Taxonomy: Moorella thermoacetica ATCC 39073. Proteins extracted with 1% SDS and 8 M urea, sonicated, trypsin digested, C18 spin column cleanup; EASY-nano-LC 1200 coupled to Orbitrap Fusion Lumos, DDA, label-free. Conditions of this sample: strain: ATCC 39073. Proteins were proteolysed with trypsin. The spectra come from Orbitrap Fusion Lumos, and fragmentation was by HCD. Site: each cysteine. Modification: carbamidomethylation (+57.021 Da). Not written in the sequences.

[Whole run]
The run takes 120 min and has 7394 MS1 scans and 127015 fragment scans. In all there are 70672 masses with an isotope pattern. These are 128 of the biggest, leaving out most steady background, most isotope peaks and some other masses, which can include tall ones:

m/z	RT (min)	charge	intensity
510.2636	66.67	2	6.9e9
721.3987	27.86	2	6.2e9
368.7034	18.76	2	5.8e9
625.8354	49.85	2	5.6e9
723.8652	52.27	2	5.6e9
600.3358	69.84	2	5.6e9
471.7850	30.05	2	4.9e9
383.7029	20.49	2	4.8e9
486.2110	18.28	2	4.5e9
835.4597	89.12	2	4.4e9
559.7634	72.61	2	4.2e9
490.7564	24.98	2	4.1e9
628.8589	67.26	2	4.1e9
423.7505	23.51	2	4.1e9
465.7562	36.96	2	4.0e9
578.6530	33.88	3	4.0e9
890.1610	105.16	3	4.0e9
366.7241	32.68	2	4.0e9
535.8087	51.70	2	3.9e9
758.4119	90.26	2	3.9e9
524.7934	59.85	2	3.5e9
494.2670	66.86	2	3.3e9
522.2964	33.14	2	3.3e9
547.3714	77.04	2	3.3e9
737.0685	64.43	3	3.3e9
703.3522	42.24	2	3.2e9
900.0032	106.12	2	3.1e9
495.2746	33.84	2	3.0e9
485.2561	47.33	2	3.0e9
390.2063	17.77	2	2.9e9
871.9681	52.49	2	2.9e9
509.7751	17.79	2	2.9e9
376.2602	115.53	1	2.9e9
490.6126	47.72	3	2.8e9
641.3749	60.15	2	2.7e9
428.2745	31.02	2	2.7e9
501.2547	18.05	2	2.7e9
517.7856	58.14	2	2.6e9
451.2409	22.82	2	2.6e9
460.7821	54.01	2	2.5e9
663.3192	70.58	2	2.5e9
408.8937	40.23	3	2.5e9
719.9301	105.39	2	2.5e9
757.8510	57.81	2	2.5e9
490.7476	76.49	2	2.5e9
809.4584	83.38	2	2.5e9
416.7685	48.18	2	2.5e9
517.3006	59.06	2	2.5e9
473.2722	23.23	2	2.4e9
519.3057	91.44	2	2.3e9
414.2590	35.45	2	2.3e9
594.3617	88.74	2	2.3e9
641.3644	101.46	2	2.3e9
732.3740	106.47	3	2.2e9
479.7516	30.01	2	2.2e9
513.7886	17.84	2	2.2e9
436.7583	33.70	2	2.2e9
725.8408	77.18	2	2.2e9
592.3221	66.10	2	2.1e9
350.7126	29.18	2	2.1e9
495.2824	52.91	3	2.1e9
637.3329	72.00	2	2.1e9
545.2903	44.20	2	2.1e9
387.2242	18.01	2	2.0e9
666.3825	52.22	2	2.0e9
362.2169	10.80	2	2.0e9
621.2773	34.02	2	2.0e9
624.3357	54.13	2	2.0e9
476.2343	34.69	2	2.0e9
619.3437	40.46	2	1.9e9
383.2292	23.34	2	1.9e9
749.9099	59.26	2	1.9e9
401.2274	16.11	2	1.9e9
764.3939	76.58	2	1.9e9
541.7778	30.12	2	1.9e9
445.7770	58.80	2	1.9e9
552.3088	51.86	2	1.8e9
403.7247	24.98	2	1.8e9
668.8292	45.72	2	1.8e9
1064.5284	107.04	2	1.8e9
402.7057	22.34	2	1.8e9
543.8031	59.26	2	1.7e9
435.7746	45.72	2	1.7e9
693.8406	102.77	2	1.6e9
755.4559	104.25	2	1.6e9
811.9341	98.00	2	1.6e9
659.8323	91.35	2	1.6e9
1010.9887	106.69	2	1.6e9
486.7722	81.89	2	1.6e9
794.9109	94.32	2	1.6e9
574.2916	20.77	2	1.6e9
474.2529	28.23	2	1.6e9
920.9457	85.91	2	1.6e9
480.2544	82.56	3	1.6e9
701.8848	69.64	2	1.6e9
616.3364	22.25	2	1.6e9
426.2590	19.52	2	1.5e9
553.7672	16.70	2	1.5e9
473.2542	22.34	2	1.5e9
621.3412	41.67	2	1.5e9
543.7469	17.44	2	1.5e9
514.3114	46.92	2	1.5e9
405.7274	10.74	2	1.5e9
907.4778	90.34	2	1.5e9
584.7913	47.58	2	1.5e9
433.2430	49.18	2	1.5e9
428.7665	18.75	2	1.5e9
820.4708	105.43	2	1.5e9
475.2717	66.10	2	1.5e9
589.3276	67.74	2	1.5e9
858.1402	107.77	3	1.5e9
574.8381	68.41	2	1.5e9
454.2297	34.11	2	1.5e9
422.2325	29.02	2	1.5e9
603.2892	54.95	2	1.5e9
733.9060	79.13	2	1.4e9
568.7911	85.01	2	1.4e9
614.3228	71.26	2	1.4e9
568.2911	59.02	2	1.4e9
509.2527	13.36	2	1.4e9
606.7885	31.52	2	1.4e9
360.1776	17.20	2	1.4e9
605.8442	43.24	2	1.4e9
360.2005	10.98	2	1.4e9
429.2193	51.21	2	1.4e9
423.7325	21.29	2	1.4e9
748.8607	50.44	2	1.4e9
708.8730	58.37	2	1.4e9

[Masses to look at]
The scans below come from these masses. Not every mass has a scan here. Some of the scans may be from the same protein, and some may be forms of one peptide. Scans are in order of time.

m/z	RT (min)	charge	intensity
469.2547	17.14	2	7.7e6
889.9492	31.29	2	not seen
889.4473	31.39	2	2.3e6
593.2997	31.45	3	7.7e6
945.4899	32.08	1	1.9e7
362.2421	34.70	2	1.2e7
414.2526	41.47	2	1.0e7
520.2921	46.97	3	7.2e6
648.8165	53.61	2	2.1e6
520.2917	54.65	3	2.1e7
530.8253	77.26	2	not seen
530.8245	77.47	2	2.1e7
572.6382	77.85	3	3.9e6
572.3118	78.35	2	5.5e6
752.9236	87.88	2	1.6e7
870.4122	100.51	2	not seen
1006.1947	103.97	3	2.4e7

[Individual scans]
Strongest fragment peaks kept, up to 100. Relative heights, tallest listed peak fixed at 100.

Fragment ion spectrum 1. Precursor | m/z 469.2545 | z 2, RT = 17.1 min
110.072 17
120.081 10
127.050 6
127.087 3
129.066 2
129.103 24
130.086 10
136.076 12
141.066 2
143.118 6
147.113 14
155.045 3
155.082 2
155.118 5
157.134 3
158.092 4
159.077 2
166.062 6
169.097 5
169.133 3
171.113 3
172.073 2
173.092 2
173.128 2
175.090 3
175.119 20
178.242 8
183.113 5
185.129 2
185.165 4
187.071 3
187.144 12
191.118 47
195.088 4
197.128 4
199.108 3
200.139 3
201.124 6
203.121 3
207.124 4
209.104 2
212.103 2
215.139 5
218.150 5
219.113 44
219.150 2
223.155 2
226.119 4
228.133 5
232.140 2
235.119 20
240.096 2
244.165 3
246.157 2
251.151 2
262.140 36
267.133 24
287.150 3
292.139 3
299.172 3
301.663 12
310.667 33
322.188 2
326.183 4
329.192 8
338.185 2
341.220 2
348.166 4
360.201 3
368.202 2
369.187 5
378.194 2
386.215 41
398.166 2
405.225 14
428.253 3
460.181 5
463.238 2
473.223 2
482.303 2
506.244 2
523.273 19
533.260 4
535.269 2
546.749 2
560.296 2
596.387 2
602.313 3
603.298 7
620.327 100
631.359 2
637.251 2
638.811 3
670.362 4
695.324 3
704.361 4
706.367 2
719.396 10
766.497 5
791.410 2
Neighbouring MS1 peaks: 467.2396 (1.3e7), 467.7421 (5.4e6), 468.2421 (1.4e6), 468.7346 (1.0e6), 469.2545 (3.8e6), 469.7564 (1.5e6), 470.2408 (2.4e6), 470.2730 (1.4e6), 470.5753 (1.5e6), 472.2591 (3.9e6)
Matched peaks: Imm-H (110.07) | Imm-F (120.08) | internal-GP-CO (127.09) | internal-GP (155.08) | y1-NH3 (158.09) | internal-VP-CO (169.13) | y1 (175.12) | a2 (191.12) | internal-HG (195.09) | internal-VP (197.13) | internal-PH-CO (207.12) | internal-GPG (212.10) | b2 (219.11) | y2 (232.14) | internal-PH (235.12) | y5^2 (262.14) | internal-PHG (292.14) | y6^2 (310.67) | y3 (329.19) | y7^2 (360.20) | y4-H2O (368.20) | y4-NH3 (369.19) | y4 (386.22) | y5-NH3 (506.24) | y5 (523.27) | y6-NH3 (603.30) | y6 (620.33) | b7 (706.37) | y7 (719.40)
Peptide call: AFVPHGPGR, probability 99%
From: DNA polymerase I (polA, Q2RHE8)
Apparently also in the isolation window: VAGLVRPPK (2+, m/z 468.80): y1 (147.11) | b2 (171.11) | b3 (228.13) | y2 (244.17) | b4 (341.22) | b6 (596.39) | y7 (766.50)

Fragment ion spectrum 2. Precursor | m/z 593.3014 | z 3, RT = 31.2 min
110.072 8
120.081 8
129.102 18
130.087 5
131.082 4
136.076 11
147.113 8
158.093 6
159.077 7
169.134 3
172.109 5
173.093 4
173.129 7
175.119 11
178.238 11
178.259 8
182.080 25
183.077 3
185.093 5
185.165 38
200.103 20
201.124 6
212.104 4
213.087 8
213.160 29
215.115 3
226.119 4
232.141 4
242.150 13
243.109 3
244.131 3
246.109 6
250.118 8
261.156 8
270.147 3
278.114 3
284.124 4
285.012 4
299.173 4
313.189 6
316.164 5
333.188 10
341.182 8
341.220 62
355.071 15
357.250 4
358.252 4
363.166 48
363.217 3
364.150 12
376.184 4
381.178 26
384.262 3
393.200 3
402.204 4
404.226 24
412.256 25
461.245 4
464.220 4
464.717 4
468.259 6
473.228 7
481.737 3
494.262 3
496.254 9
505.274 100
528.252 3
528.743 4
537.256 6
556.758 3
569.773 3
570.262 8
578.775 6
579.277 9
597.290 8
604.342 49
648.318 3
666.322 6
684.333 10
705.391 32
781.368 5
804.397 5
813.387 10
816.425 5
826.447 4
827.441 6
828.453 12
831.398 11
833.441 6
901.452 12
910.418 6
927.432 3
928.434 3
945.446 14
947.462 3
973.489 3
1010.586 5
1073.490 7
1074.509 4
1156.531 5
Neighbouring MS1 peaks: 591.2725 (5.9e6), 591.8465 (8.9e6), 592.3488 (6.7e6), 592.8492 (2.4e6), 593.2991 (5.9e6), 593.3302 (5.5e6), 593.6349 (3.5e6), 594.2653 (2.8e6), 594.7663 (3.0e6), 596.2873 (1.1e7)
Matched peaks: Imm-H (110.07) | Imm-F (120.08) | a2 (131.08) | y1-NH3 (158.09) | b2 (159.08) | internal-TA (173.09) | internal-SL-CO (173.13) | y1 (175.12) | internal-SL (201.12) | y2-NH3 (215.12) | y2 (232.14) | internal-NQ (243.11) | b3 (246.11) | y3-NH3 (316.16) | y3 (333.19) | b4-H2O (341.18) | y4 (404.23) | b9-H2O^2 (464.22) | b9-NH3^2 (464.72) | a5 (468.26) | b9^2 (473.23) | b5 (496.25) | y5 (505.27) | b10-H2O^2 (528.25) | b10-NH3^2 (528.74) | b10^2 (537.26) | b11-H2O^2 (578.78) | y6 (604.34) | b7-H2O (666.32) | b7 (684.33) | y7 (705.39) | b8-H2O (813.39) | y8-NH3 (816.43) | b8 (831.40) | y8 (833.44) | b9-H2O (927.43) | b9-H2O isotope (928.43) | b9 (945.45) | b11-H2O (1156.53)
Peptide call: TGSLHTSFNQTVTATGR, probability 99%
From: DNA polymerase I (polA, Q2RHE8)

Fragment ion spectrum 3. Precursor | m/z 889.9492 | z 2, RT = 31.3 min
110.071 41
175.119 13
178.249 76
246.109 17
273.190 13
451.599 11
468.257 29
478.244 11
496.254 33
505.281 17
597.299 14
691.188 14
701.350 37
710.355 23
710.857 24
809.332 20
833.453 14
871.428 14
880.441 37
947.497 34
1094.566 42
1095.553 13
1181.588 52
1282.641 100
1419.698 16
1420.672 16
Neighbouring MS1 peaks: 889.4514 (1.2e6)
Matched peaks: Imm-H (110.07) | y1 (175.12) | b3 (246.11) | a5 (468.26) | b5-H2O (478.24) | b5 (496.25) | y5 (505.28) | b6 (597.30) | y13-H2O^2 (701.35) | y13^2 (710.36) | y13^2 isotope (710.86) | y8 (833.45) | parent-H2O^2 (880.44) | y9 (947.50) | y10 (1094.57) | y11 (1181.59) | y12 (1282.64) | y13 (1419.70)
Peptide call: TGSLHTSFNQTVTATGR isolated at M+1, probability 99%
From: DNA polymerase I (polA, Q2RHE8)

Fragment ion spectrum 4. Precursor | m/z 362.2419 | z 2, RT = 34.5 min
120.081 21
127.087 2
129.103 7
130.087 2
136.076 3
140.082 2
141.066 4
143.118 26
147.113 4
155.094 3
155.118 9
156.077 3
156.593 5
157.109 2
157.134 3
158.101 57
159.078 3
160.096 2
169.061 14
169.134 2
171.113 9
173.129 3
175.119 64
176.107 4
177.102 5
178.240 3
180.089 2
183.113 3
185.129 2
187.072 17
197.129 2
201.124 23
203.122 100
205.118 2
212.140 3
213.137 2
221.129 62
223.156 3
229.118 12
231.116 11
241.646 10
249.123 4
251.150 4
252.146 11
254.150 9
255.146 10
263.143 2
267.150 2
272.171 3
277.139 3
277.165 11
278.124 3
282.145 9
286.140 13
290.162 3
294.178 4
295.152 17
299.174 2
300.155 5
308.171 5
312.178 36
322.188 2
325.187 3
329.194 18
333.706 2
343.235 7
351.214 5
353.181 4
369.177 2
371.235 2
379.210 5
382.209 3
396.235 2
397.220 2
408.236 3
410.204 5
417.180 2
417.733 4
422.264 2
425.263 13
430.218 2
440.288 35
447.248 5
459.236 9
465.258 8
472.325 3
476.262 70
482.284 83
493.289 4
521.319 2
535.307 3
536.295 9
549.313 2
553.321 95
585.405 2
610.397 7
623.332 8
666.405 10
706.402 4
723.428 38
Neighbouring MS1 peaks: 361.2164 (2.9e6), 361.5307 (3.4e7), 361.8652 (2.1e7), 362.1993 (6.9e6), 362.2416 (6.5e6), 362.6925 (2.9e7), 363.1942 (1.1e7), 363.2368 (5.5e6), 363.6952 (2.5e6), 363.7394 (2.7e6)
Matched peaks: y1-H2O (129.10) | y1-NH3 (130.09) | a2 (143.12) | y1 (147.11) | b2 (171.11) | y3 (343.24) | y4 (440.29) | y6 (610.40)
Peptide call: LGLPPVK, probability 90%
From: DNA polymerase I (polA, Q2RHE8)

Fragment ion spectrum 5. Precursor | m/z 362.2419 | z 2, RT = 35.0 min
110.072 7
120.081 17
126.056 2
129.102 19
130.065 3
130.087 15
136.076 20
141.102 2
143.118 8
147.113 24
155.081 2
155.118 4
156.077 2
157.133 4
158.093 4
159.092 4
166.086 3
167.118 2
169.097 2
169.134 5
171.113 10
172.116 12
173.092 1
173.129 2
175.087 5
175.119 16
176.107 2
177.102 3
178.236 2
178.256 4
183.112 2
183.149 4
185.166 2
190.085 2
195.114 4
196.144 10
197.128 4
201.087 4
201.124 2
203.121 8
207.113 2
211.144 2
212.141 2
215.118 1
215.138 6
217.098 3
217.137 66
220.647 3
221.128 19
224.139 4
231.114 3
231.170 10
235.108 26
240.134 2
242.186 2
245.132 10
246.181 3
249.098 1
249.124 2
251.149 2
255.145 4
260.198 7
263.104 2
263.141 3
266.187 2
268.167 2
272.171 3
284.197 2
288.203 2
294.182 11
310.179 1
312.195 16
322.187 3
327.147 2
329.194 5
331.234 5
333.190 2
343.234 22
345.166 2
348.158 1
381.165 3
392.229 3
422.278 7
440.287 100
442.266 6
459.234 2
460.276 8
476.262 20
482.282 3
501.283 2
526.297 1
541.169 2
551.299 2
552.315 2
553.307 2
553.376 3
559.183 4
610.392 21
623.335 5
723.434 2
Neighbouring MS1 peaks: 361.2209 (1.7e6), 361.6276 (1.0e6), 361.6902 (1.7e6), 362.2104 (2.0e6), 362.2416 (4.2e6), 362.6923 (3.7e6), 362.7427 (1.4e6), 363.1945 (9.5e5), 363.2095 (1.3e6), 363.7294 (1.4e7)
The same precursor as scan 4. The peaks in common include scan 4's b2, y1, y3, y4 and y6.
Matched peaks: y1-H2O (129.10) | y1-NH3 (130.09) | a2 (143.12) | y1 (147.11) | b2 (171.11) | y4^2 (220.65) | y2 (246.18) | b3-H2O (266.19) | internal-GLP (268.17) | b3 (284.20) | internal-PPV (294.18) | y3 (343.23) | y4-H2O (422.28) | y4 (440.29) | y5 (553.38) | y6 (610.39)
Peptide call: LGLPPVK, probability 99%
From: DNA polymerase I (polA, Q2RHE8)

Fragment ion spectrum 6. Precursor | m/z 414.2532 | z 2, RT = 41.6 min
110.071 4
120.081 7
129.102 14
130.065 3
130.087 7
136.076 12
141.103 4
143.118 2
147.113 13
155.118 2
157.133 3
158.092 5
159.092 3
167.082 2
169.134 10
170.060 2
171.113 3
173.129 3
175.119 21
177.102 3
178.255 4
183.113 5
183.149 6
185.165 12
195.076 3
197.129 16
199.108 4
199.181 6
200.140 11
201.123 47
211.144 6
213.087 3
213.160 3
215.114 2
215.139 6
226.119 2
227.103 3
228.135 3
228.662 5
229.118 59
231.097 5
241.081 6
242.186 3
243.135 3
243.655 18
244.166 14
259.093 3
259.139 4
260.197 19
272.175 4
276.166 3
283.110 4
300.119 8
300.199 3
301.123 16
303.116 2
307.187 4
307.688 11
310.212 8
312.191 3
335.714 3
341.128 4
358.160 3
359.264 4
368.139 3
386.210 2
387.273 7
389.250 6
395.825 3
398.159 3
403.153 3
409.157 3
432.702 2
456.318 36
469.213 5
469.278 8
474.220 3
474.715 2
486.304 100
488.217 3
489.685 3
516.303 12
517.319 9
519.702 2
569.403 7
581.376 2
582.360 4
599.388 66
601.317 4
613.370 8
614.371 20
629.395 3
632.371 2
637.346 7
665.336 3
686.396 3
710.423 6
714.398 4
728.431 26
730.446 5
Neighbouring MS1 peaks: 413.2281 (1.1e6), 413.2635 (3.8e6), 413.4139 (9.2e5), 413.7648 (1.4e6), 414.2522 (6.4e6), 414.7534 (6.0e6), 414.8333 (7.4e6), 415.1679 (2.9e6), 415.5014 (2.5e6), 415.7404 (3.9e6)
Matched peaks: y1-NH3 (158.09) | y1 (175.12) | internal-LP-CO (183.15) | internal-LT-H2O (197.13) | a2 (201.12) | internal-LP (211.14) | internal-LT (215.14) | b2 (229.12) | internal-EL (243.14) | y4^2 (243.66) | y2-NH3 (259.14) | y2 (276.17) | y5^2 (300.20) | internal-PLT (312.19) | y3 (389.25) | y4-NH3 (469.28) | y4 (486.30) | y5-H2O (581.38) | y5-NH3 (582.36) | y5 (599.39) | y6-H2O (710.42) | y6 (728.43)
Peptide call: VELPLTR, probability 99%
From: DNA polymerase I (polA, Q2RHE8)

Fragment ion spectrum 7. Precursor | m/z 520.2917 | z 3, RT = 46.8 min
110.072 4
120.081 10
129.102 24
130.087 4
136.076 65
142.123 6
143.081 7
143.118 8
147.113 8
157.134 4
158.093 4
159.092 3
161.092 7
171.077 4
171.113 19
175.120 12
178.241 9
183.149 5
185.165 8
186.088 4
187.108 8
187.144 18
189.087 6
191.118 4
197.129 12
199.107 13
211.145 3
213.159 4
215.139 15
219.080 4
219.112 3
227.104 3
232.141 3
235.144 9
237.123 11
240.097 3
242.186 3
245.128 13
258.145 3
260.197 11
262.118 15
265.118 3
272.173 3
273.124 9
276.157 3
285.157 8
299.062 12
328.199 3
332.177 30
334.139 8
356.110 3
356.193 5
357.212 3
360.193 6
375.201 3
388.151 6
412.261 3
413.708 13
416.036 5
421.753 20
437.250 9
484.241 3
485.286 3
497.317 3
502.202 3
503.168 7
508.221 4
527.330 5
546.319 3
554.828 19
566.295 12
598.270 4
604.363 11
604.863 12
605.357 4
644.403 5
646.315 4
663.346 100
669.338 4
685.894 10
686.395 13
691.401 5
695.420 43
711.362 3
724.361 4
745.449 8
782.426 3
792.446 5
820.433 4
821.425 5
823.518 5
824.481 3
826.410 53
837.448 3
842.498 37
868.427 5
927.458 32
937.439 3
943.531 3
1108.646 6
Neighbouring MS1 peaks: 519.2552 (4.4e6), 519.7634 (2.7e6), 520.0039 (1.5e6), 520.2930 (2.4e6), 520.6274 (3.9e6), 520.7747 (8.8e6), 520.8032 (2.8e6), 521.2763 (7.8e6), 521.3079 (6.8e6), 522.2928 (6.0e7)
Matched peaks: Imm-Y (136.08) | y1-NH3 (158.09) | a2 (161.09) | b2-H2O (171.08) | y1 (175.12) | b2 (189.09) | y2 (272.17) | b3-H2O (334.14) | y7^2 (412.26) | y4 (485.29) | y9^2 (497.32) | y10-NH3^2 (546.32) | y10^2 (554.83) | y11^2 (604.36) | y11^2 isotope (604.86) | y12^2 (685.89) | y12^2 isotope (686.40) | y6 (695.42) | y7 (823.52) | y10 (1108.65)
Peptide call: STYVDGLKPLVNPR, probability 99%
From: DNA polymerase I (polA, Q2RHE8)
Apparently also in the isolation window: ITYPEVYR (2+, m/z 520.78): b2 (215.14) | y3 (437.25) | y4 (566.30) | y5 (663.35) | y6 (826.41) | y7 (927.46)

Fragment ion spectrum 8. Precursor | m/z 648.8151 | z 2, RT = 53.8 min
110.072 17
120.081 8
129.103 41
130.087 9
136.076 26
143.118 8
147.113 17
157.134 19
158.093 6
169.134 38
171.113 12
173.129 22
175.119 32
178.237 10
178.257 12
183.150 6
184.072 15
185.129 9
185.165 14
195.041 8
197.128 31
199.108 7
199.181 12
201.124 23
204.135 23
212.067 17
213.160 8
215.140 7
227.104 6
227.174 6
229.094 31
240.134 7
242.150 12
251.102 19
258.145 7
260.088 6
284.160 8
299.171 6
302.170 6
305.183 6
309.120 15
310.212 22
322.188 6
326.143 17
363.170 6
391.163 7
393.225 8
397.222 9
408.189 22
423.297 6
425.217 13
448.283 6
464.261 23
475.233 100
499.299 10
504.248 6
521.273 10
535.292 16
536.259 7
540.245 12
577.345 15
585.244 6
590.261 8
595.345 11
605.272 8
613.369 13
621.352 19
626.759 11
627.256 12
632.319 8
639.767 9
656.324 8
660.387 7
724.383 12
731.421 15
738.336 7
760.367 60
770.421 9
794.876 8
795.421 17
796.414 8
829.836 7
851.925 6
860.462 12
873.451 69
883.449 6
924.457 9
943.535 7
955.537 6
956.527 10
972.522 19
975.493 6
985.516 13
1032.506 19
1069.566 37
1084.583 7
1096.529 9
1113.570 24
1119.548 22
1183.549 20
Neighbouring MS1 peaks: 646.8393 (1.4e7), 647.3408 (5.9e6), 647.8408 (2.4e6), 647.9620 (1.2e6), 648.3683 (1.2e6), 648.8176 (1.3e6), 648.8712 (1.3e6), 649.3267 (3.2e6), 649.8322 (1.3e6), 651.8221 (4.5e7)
Matched peaks: Imm-F (120.08) | y1-NH3 (158.09) | a2 (173.13) | y1 (175.12) | b2 (201.12) | b3-H2O (240.13) | b3 (258.15) | y2 (322.19) | y3 (393.23) | y4 (464.26) | y10-NH3^2 (540.25) | y5 (577.35) | y6-CH4SO (660.39) | y6 (724.38) | y7-CH4SO (731.42) | y7 (795.42) | y8-CH4SO (860.46) | y8 (924.46) | y9-CH4SO (975.49) | y10-CH4SO (1032.51) | y11-CH4SO (1119.55) | y11 (1183.55)
Peptide call: ISGDEAM(ox)IAAFR, probability 99%
From: DNA polymerase I (polA, Q2RHE8)

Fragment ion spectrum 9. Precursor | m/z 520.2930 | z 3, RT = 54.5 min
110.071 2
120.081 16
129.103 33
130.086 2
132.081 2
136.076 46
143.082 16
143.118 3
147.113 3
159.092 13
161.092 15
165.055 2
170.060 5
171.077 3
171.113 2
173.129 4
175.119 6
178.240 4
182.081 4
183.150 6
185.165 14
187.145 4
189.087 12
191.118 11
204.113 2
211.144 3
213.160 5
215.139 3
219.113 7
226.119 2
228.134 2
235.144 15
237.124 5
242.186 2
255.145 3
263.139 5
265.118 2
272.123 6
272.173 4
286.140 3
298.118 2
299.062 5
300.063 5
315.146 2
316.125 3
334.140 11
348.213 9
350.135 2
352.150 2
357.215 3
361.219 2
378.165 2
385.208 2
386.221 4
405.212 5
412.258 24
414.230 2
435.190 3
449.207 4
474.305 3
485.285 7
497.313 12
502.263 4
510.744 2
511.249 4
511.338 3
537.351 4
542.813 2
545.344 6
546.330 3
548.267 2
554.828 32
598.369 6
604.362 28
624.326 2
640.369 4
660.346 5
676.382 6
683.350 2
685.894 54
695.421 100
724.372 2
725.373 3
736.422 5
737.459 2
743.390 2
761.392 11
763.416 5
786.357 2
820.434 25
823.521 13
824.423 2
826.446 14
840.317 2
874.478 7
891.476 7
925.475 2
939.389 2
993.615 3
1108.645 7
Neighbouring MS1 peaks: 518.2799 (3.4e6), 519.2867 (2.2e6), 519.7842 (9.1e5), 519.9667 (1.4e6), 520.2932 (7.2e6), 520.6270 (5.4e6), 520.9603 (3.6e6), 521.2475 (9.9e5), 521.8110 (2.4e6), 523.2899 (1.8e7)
Same precursor as scan 7, but 8 min later. Shared peaks include scan 7's y6, y7, y7^2, y9^2, y10, y10^2, y11^2 and y12^2.
Matched peaks: Imm-Y (136.08) | internal-GL-CO (143.12) | a2 (161.09) | b2-H2O (171.08) | internal-GL (171.11) | y1 (175.12) | internal-PL-CO (183.15) | internal-LV-CO (185.17) | b2 (189.09) | internal-PL (211.14) | internal-LV (213.16) | internal-YV-CO (235.14) | internal-TY-CO (237.12) | internal-LK (242.19) | y2-NH3 (255.15) | internal-YV (263.14) | internal-TY (265.12) | internal-VDG (272.12) | y2 (272.17) | internal-DGL (286.14) | b3-H2O (334.14) | y6^2 (348.21) | b3 (352.15) | internal-YVD (378.17) | internal-VDGL (385.21) | y3 (386.22) | y7^2 (412.26) | internal-YVDG (435.19) | y4 (485.29) | y9^2 (497.31) | y10^2 (554.83) | y5 (598.37) | y11^2 (604.36) | y12^2 (685.89) | y6 (695.42) | y13^2 (736.42) | y7 (823.52) | y9 (993.62) | y10 (1108.65)
Peptide call: STYVDGLKPLVNPR, probability 99%
From: DNA polymerase I (polA, Q2RHE8)
Apparently also in the isolation window: WQASPIITGAHTFK (3+, m/z 519.61): y1 (147.11) | b2 (315.15) | y6 (660.35) | b6 (683.35) | y7 (761.39) | y8 (874.48)

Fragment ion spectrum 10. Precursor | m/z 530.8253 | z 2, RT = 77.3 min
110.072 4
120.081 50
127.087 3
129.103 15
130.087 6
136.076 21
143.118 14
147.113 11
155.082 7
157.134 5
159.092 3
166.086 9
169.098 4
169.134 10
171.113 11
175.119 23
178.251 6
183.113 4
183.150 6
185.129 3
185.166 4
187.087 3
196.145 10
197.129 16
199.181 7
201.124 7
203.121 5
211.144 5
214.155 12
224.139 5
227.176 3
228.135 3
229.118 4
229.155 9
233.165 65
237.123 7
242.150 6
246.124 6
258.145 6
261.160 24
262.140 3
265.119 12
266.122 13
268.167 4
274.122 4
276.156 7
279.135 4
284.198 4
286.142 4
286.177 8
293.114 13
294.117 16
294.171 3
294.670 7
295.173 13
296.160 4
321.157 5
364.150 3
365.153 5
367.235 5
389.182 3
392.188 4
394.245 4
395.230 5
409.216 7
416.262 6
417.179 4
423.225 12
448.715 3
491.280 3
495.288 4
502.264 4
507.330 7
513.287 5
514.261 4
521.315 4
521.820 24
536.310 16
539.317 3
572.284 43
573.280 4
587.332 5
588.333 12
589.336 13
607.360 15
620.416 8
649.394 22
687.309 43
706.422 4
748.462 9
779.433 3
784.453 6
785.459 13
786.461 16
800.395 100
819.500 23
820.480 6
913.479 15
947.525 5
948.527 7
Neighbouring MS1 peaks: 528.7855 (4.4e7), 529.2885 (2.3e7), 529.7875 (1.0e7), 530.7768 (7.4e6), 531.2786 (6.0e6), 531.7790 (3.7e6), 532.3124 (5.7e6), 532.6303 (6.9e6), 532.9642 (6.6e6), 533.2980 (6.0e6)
Matched peaks: Imm-F (120.08) | y1-H2O (129.10) | y1-NH3 (130.09) | y1 (147.11) | a2 (214.16) | b2-H2O (224.14) | b2 (242.15) | y2-H2O (258.15) | y2 (276.16) | internal-LAV (284.20) | b3-NH3 (296.16) | b4-H2O (394.25) | b4-NH3 (395.23) | y3 (423.23) | b5-H2O (507.33) | parent-H2O^2 (521.82) | y4 (536.31) | b6-H2O (620.42) | y5 (649.39) | y6 (748.46) | y7 (819.50)
Peptide call: QLAVILFEK, probability 99%
From: DNA polymerase I (polA, Q2RHE8)
Apparently also in the isolation window: FLLDYAYR (2+, m/z 530.78): y1 (175.12) | b2 (261.16) | y4 (572.28) | y5 (687.31) | y6 (800.40) | y7 (913.48)

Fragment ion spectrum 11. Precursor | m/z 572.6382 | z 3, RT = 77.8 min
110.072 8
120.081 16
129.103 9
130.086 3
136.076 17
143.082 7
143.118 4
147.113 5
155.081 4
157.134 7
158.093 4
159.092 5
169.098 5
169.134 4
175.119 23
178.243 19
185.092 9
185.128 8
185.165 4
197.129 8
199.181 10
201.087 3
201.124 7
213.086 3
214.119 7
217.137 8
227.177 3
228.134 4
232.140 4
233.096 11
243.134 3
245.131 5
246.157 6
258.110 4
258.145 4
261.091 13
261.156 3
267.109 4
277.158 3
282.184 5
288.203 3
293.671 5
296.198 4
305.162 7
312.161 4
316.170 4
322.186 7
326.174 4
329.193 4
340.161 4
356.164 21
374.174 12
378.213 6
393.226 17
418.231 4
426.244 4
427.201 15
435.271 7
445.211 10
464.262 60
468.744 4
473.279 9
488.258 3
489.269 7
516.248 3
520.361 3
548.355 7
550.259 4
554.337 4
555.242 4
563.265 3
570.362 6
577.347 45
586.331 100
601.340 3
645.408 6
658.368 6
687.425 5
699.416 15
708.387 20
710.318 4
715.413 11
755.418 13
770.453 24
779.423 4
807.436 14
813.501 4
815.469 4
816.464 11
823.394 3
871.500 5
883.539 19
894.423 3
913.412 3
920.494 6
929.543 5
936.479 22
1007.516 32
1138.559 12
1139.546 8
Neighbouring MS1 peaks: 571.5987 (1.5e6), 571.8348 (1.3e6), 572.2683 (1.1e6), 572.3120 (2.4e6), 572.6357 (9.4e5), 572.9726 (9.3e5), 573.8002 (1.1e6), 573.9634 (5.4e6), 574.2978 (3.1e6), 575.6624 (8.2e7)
Matched peaks: Imm-H (110.07) | Imm-F (120.08) | y1-NH3 (158.09) | y1 (175.12) | a2 (199.18) | b2 (227.18) | internal-ISG (258.15) | y2-NH3 (305.16) | internal-AMI (316.17) | y2 (322.19) | y3 (393.23) | b4 (435.27) | internal-EAMI (445.21) | y4 (464.26) | b9^2 (468.74) | a5 (520.36) | b5 (548.36) | y5 (577.35) | y6 (708.39) | y7 (779.42) | b8 (807.44) | b9 (936.48) | b10 (1007.52) | b11 (1138.56)
Peptide call: ILAHISGDEAMIAAFR isolated at M+1, probability 99%
From: DNA polymerase I (polA, Q2RHE8)

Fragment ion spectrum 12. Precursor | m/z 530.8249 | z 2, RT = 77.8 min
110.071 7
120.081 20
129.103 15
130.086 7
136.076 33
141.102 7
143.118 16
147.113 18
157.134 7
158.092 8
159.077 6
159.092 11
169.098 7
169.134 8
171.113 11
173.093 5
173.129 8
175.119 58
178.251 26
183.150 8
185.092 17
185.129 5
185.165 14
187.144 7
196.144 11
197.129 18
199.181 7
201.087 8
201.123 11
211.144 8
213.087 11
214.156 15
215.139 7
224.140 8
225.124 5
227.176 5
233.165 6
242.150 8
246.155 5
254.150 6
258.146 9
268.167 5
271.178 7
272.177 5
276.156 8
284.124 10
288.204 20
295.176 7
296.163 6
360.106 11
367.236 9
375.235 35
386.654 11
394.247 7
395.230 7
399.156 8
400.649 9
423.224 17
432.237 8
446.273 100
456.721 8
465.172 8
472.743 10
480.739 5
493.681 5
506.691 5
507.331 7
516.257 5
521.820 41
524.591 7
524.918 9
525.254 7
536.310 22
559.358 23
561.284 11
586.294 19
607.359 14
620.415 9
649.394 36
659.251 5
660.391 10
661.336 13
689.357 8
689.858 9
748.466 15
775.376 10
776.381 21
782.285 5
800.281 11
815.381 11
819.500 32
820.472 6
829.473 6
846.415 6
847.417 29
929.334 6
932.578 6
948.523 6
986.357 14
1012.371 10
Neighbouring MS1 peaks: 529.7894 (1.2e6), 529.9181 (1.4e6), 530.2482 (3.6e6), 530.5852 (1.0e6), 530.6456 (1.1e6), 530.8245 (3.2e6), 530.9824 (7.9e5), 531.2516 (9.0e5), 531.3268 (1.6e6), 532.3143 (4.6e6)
The same precursor as scan 10. The peaks in common include that scan's b2, y1, y2, y3, y4, y5, y6 and y7.
Matched peaks: Imm-F (120.08) | y1-H2O (129.10) | y1-NH3 (130.09) | y1 (147.11) | a2 (214.16) | b2-H2O (224.14) | b2-NH3 (225.12) | b2 (242.15) | y2-H2O (258.15) | y2 (276.16) | b3-H2O (295.18) | b3-NH3 (296.16) | b4-H2O (394.25) | b4-NH3 (395.23) | y3 (423.22) | b5-H2O (507.33) | parent-H2O^2 (521.82) | y4 (536.31) | b6-H2O (620.42) | y5 (649.39) | y6 (748.47) | y7 (819.50) | y8 (932.58)
Peptide call: QLAVILFEK, probability 99%
From: DNA polymerase I (polA, Q2RHE8)

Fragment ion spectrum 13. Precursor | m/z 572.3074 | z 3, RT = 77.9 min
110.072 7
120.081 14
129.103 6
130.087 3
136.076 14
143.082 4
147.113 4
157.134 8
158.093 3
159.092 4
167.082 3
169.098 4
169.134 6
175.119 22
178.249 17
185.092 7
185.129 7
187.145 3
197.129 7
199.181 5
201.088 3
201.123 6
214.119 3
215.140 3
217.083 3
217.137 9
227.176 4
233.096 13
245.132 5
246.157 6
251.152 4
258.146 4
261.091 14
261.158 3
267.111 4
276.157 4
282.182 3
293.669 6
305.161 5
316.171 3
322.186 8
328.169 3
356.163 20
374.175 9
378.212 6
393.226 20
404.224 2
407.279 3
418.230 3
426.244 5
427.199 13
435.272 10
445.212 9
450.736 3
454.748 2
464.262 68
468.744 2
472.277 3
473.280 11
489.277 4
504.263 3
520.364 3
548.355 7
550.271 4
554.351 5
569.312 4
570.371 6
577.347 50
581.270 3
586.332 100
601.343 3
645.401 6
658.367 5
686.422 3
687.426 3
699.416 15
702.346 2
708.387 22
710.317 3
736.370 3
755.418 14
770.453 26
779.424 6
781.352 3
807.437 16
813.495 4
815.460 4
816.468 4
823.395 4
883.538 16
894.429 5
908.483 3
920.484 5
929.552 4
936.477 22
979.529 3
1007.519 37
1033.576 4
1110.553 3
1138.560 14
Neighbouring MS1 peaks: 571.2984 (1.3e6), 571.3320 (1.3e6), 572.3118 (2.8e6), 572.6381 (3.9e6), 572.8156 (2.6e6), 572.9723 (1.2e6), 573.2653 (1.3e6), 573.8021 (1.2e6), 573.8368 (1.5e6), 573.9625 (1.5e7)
Relative to scan 8, the neutral mass is about 418.28 Da heavier. Recurring here: scan 8's y1, y2, y3, y4 and y5.
Matched peaks: Imm-H (110.07) | Imm-F (120.08) | y1-NH3 (158.09) | y1 (175.12) | a2 (199.18) | b2 (227.18) | internal-ISG (258.15) | y2-NH3 (305.16) | internal-AMI (316.17) | y2 (322.19) | y3 (393.23) | b8^2 (404.22) | a4 (407.28) | b4 (435.27) | y4 (464.26) | b9^2 (468.74) | b10^2 (504.26) | a5 (520.36) | b5 (548.36) | y5 (577.35) | y6 (708.39) | y7 (779.42) | b8 (807.44) | a9 (908.48) | b9 (936.48) | a10 (979.53) | b10 (1007.52) | b11 (1138.56)
Peptide call: ILAHISGDEAMIAAFR, probability 90%
From: DNA polymerase I (polA, Q2RHE8)
Apparently also in the isolation window: EMLAIPGLGSR (2+, m/z 572.31): b2 (261.09) | b3 (374.18) | b4 (445.21) | y5 (489.28) | y6 (586.33) | y7 (699.42) | y8 (770.45) | y9 (883.54)

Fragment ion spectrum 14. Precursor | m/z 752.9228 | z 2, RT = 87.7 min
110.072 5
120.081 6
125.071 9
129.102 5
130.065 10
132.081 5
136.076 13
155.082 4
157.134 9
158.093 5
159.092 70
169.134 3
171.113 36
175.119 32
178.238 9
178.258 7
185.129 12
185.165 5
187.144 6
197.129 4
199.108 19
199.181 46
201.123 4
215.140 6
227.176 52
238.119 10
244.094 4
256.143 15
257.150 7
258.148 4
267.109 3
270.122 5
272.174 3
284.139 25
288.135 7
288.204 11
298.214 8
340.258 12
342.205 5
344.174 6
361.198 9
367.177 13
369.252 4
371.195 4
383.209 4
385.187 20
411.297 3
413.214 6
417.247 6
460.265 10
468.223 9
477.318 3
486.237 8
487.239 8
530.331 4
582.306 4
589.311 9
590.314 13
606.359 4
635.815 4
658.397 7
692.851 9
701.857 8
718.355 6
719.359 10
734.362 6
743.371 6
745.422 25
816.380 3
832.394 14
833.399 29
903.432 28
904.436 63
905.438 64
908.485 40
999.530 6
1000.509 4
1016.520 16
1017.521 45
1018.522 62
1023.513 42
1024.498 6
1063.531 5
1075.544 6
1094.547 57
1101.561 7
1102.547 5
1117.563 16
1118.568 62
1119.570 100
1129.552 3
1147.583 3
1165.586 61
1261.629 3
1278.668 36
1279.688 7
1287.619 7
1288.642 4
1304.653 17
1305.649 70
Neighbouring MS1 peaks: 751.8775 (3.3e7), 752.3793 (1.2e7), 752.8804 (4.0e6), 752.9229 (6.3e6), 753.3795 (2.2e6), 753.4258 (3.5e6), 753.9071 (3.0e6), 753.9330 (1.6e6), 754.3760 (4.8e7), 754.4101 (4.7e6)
Matched peaks: Imm-Y (136.08) | y1-NH3 (158.09) | y1 (175.12) | a2 (199.18) | b2 (227.18) | y2 (288.20) | internal-LLA (298.21) | b3 (340.26) | internal-LLAA (369.25) | internal-QIE (371.20) | b4 (411.30) | y3 (417.25) | y4 (530.33) | y6 (745.42) | y7 (908.49) | y8 (1023.51) | y9 (1094.55) | y10-H2O (1147.58) | y10 (1165.59) | y11 (1278.67)
Peptide call: LLLAADYSQIELR, probability 99%
From: DNA polymerase I (polA, Q2RHE8)
Apparently also in the isolation window: TPWTLANEEVWR (2+, m/z 751.38): b2 (199.11) | y2 (361.20) | b3 (385.19) | y3 (460.27) | b4 (486.24) | y4 (589.31) | y5 (718.36) | y6 (832.39) | y7 (903.43) | y8 (1016.52) | y9 (1117.56)

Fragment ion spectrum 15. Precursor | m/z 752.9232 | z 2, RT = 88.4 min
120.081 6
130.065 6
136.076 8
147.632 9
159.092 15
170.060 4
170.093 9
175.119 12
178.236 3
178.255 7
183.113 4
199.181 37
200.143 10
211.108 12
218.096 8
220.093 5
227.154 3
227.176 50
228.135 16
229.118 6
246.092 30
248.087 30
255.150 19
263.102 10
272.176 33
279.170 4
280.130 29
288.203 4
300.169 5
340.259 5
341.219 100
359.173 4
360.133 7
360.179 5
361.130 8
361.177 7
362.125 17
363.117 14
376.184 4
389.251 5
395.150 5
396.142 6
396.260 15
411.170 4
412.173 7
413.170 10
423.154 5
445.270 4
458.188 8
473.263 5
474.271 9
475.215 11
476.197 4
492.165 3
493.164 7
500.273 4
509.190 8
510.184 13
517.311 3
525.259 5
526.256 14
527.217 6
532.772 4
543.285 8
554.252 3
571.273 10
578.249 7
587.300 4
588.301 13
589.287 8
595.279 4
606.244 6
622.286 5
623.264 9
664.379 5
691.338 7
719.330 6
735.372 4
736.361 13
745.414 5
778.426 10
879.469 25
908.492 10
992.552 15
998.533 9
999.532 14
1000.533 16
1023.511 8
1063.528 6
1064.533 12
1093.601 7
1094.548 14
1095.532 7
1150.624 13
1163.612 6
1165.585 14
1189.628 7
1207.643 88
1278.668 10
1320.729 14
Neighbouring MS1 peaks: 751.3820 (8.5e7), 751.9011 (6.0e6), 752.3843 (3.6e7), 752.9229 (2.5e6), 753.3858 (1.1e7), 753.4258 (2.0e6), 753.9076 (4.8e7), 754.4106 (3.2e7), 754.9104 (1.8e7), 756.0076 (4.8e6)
The same precursor as scan 14. The peaks in common include that scan's y1, y2, y6, y7, y8, y9, y10 and y11.
Matched peaks: Imm-Y (136.08) | y1 (175.12) | a2 (199.18) | b2 (227.18) | y2 (288.20) | b3 (340.26) | y6 (745.41) | y7 (908.49) | y8 (1023.51) | y9 (1094.55) | y10 (1165.59) | y11 (1278.67)
Peptide call: LLLAADYSQIELR, probability 99%
From: DNA polymerase I (polA, Q2RHE8)
Apparently also in the isolation window: WLGGTLTNFQTIR (2+, m/z 753.91): b2 (300.17) | y3 (389.25) | y4 (517.31) | y5 (664.38) | y6 (778.43) | y7 (879.47) | y8 (992.55) | y9 (1093.60) | y10 (1150.62) | y11 (1207.64) | y12 (1320.73)

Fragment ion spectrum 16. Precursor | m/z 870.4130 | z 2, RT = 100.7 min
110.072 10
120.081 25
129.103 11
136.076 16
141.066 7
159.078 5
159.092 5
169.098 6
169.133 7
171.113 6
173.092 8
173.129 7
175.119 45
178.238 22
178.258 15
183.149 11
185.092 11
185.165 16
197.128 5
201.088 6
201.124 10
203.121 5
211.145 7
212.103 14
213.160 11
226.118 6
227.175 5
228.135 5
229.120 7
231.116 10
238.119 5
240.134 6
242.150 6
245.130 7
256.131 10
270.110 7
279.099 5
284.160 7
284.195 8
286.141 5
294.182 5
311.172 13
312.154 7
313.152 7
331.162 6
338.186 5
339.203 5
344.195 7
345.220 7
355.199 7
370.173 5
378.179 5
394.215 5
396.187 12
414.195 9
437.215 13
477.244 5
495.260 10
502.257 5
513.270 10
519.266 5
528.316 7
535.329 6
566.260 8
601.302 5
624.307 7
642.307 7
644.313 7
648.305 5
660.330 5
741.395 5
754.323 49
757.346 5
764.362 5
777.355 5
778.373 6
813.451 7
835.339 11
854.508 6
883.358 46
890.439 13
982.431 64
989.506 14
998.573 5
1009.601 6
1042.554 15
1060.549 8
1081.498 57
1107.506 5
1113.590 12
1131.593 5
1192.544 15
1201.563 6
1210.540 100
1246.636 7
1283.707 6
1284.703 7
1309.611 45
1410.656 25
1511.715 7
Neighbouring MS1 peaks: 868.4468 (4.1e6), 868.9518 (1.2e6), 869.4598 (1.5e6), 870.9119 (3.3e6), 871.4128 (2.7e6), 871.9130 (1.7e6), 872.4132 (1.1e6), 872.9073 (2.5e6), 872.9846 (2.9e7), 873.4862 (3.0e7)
Matched peaks: Imm-F (120.08) | b2-H2O (141.07) | b2 (159.08) | y1 (175.12) | y8^2 (495.26) | y4 (519.27) | y5 (648.31) | y6 (777.36) | y7 (890.44) | y8 (989.51) | y9-H2O (1042.55) | y9 (1060.55) | y10-H2O (1113.59) | y10 (1131.59)
Peptide call: TGFSTDAAVLEELACR, probability 85%
From: DNA polymerase I (polA, Q2RHE8)
Apparently also in the isolation window: GTATTVEVVEGMEFDR (2+, m/z 870.91): b4 (331.16) | y3 (437.22) | y4 (566.26) | y6 (754.32) | y7 (883.36) | y8 (982.43) | y9 (1081.50) | y10 (1210.54) | y11 (1309.61) | y12 (1410.66) | y13 (1511.72)

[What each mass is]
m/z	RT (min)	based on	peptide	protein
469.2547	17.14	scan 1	AFVPHGPGR	polA
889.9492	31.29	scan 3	TGSLHTSFNQTVTATGR isolated at M+1	polA
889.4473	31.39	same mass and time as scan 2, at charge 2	TGSLHTSFNQTVTATGR	polA
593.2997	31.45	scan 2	TGSLHTSFNQTVTATGR	polA
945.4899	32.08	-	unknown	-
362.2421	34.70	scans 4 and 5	LGLPPVK	polA
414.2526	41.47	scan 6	VELPLTR	polA
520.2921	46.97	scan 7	STYVDGLKPLVNPR	polA
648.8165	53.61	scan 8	ISGDEAM(ox)IAAFR	polA
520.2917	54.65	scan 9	STYVDGLKPLVNPR	polA
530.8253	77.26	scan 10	QLAVILFEK	polA
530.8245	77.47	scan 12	QLAVILFEK	polA
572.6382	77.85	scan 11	ILAHISGDEAMIAAFR isolated at M+1	polA
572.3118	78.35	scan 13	ILAHISGDEAMIAAFR	polA
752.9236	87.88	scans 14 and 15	LLLAADYSQIELR	polA
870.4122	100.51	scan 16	TGFSTDAAVLEELACR	polA
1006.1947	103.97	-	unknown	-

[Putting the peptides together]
- Scans 1, 2, 3, 4, 5, 6, 7, 8, 9, 10, 11, 12, 13, 14, 15 and 16: 10 peptides of DNA polymerase I (polA, Q2RHE8). These scans cover residues 482-488, 538-553, 557-572, 590-620 and 644-681 of its 885 residues.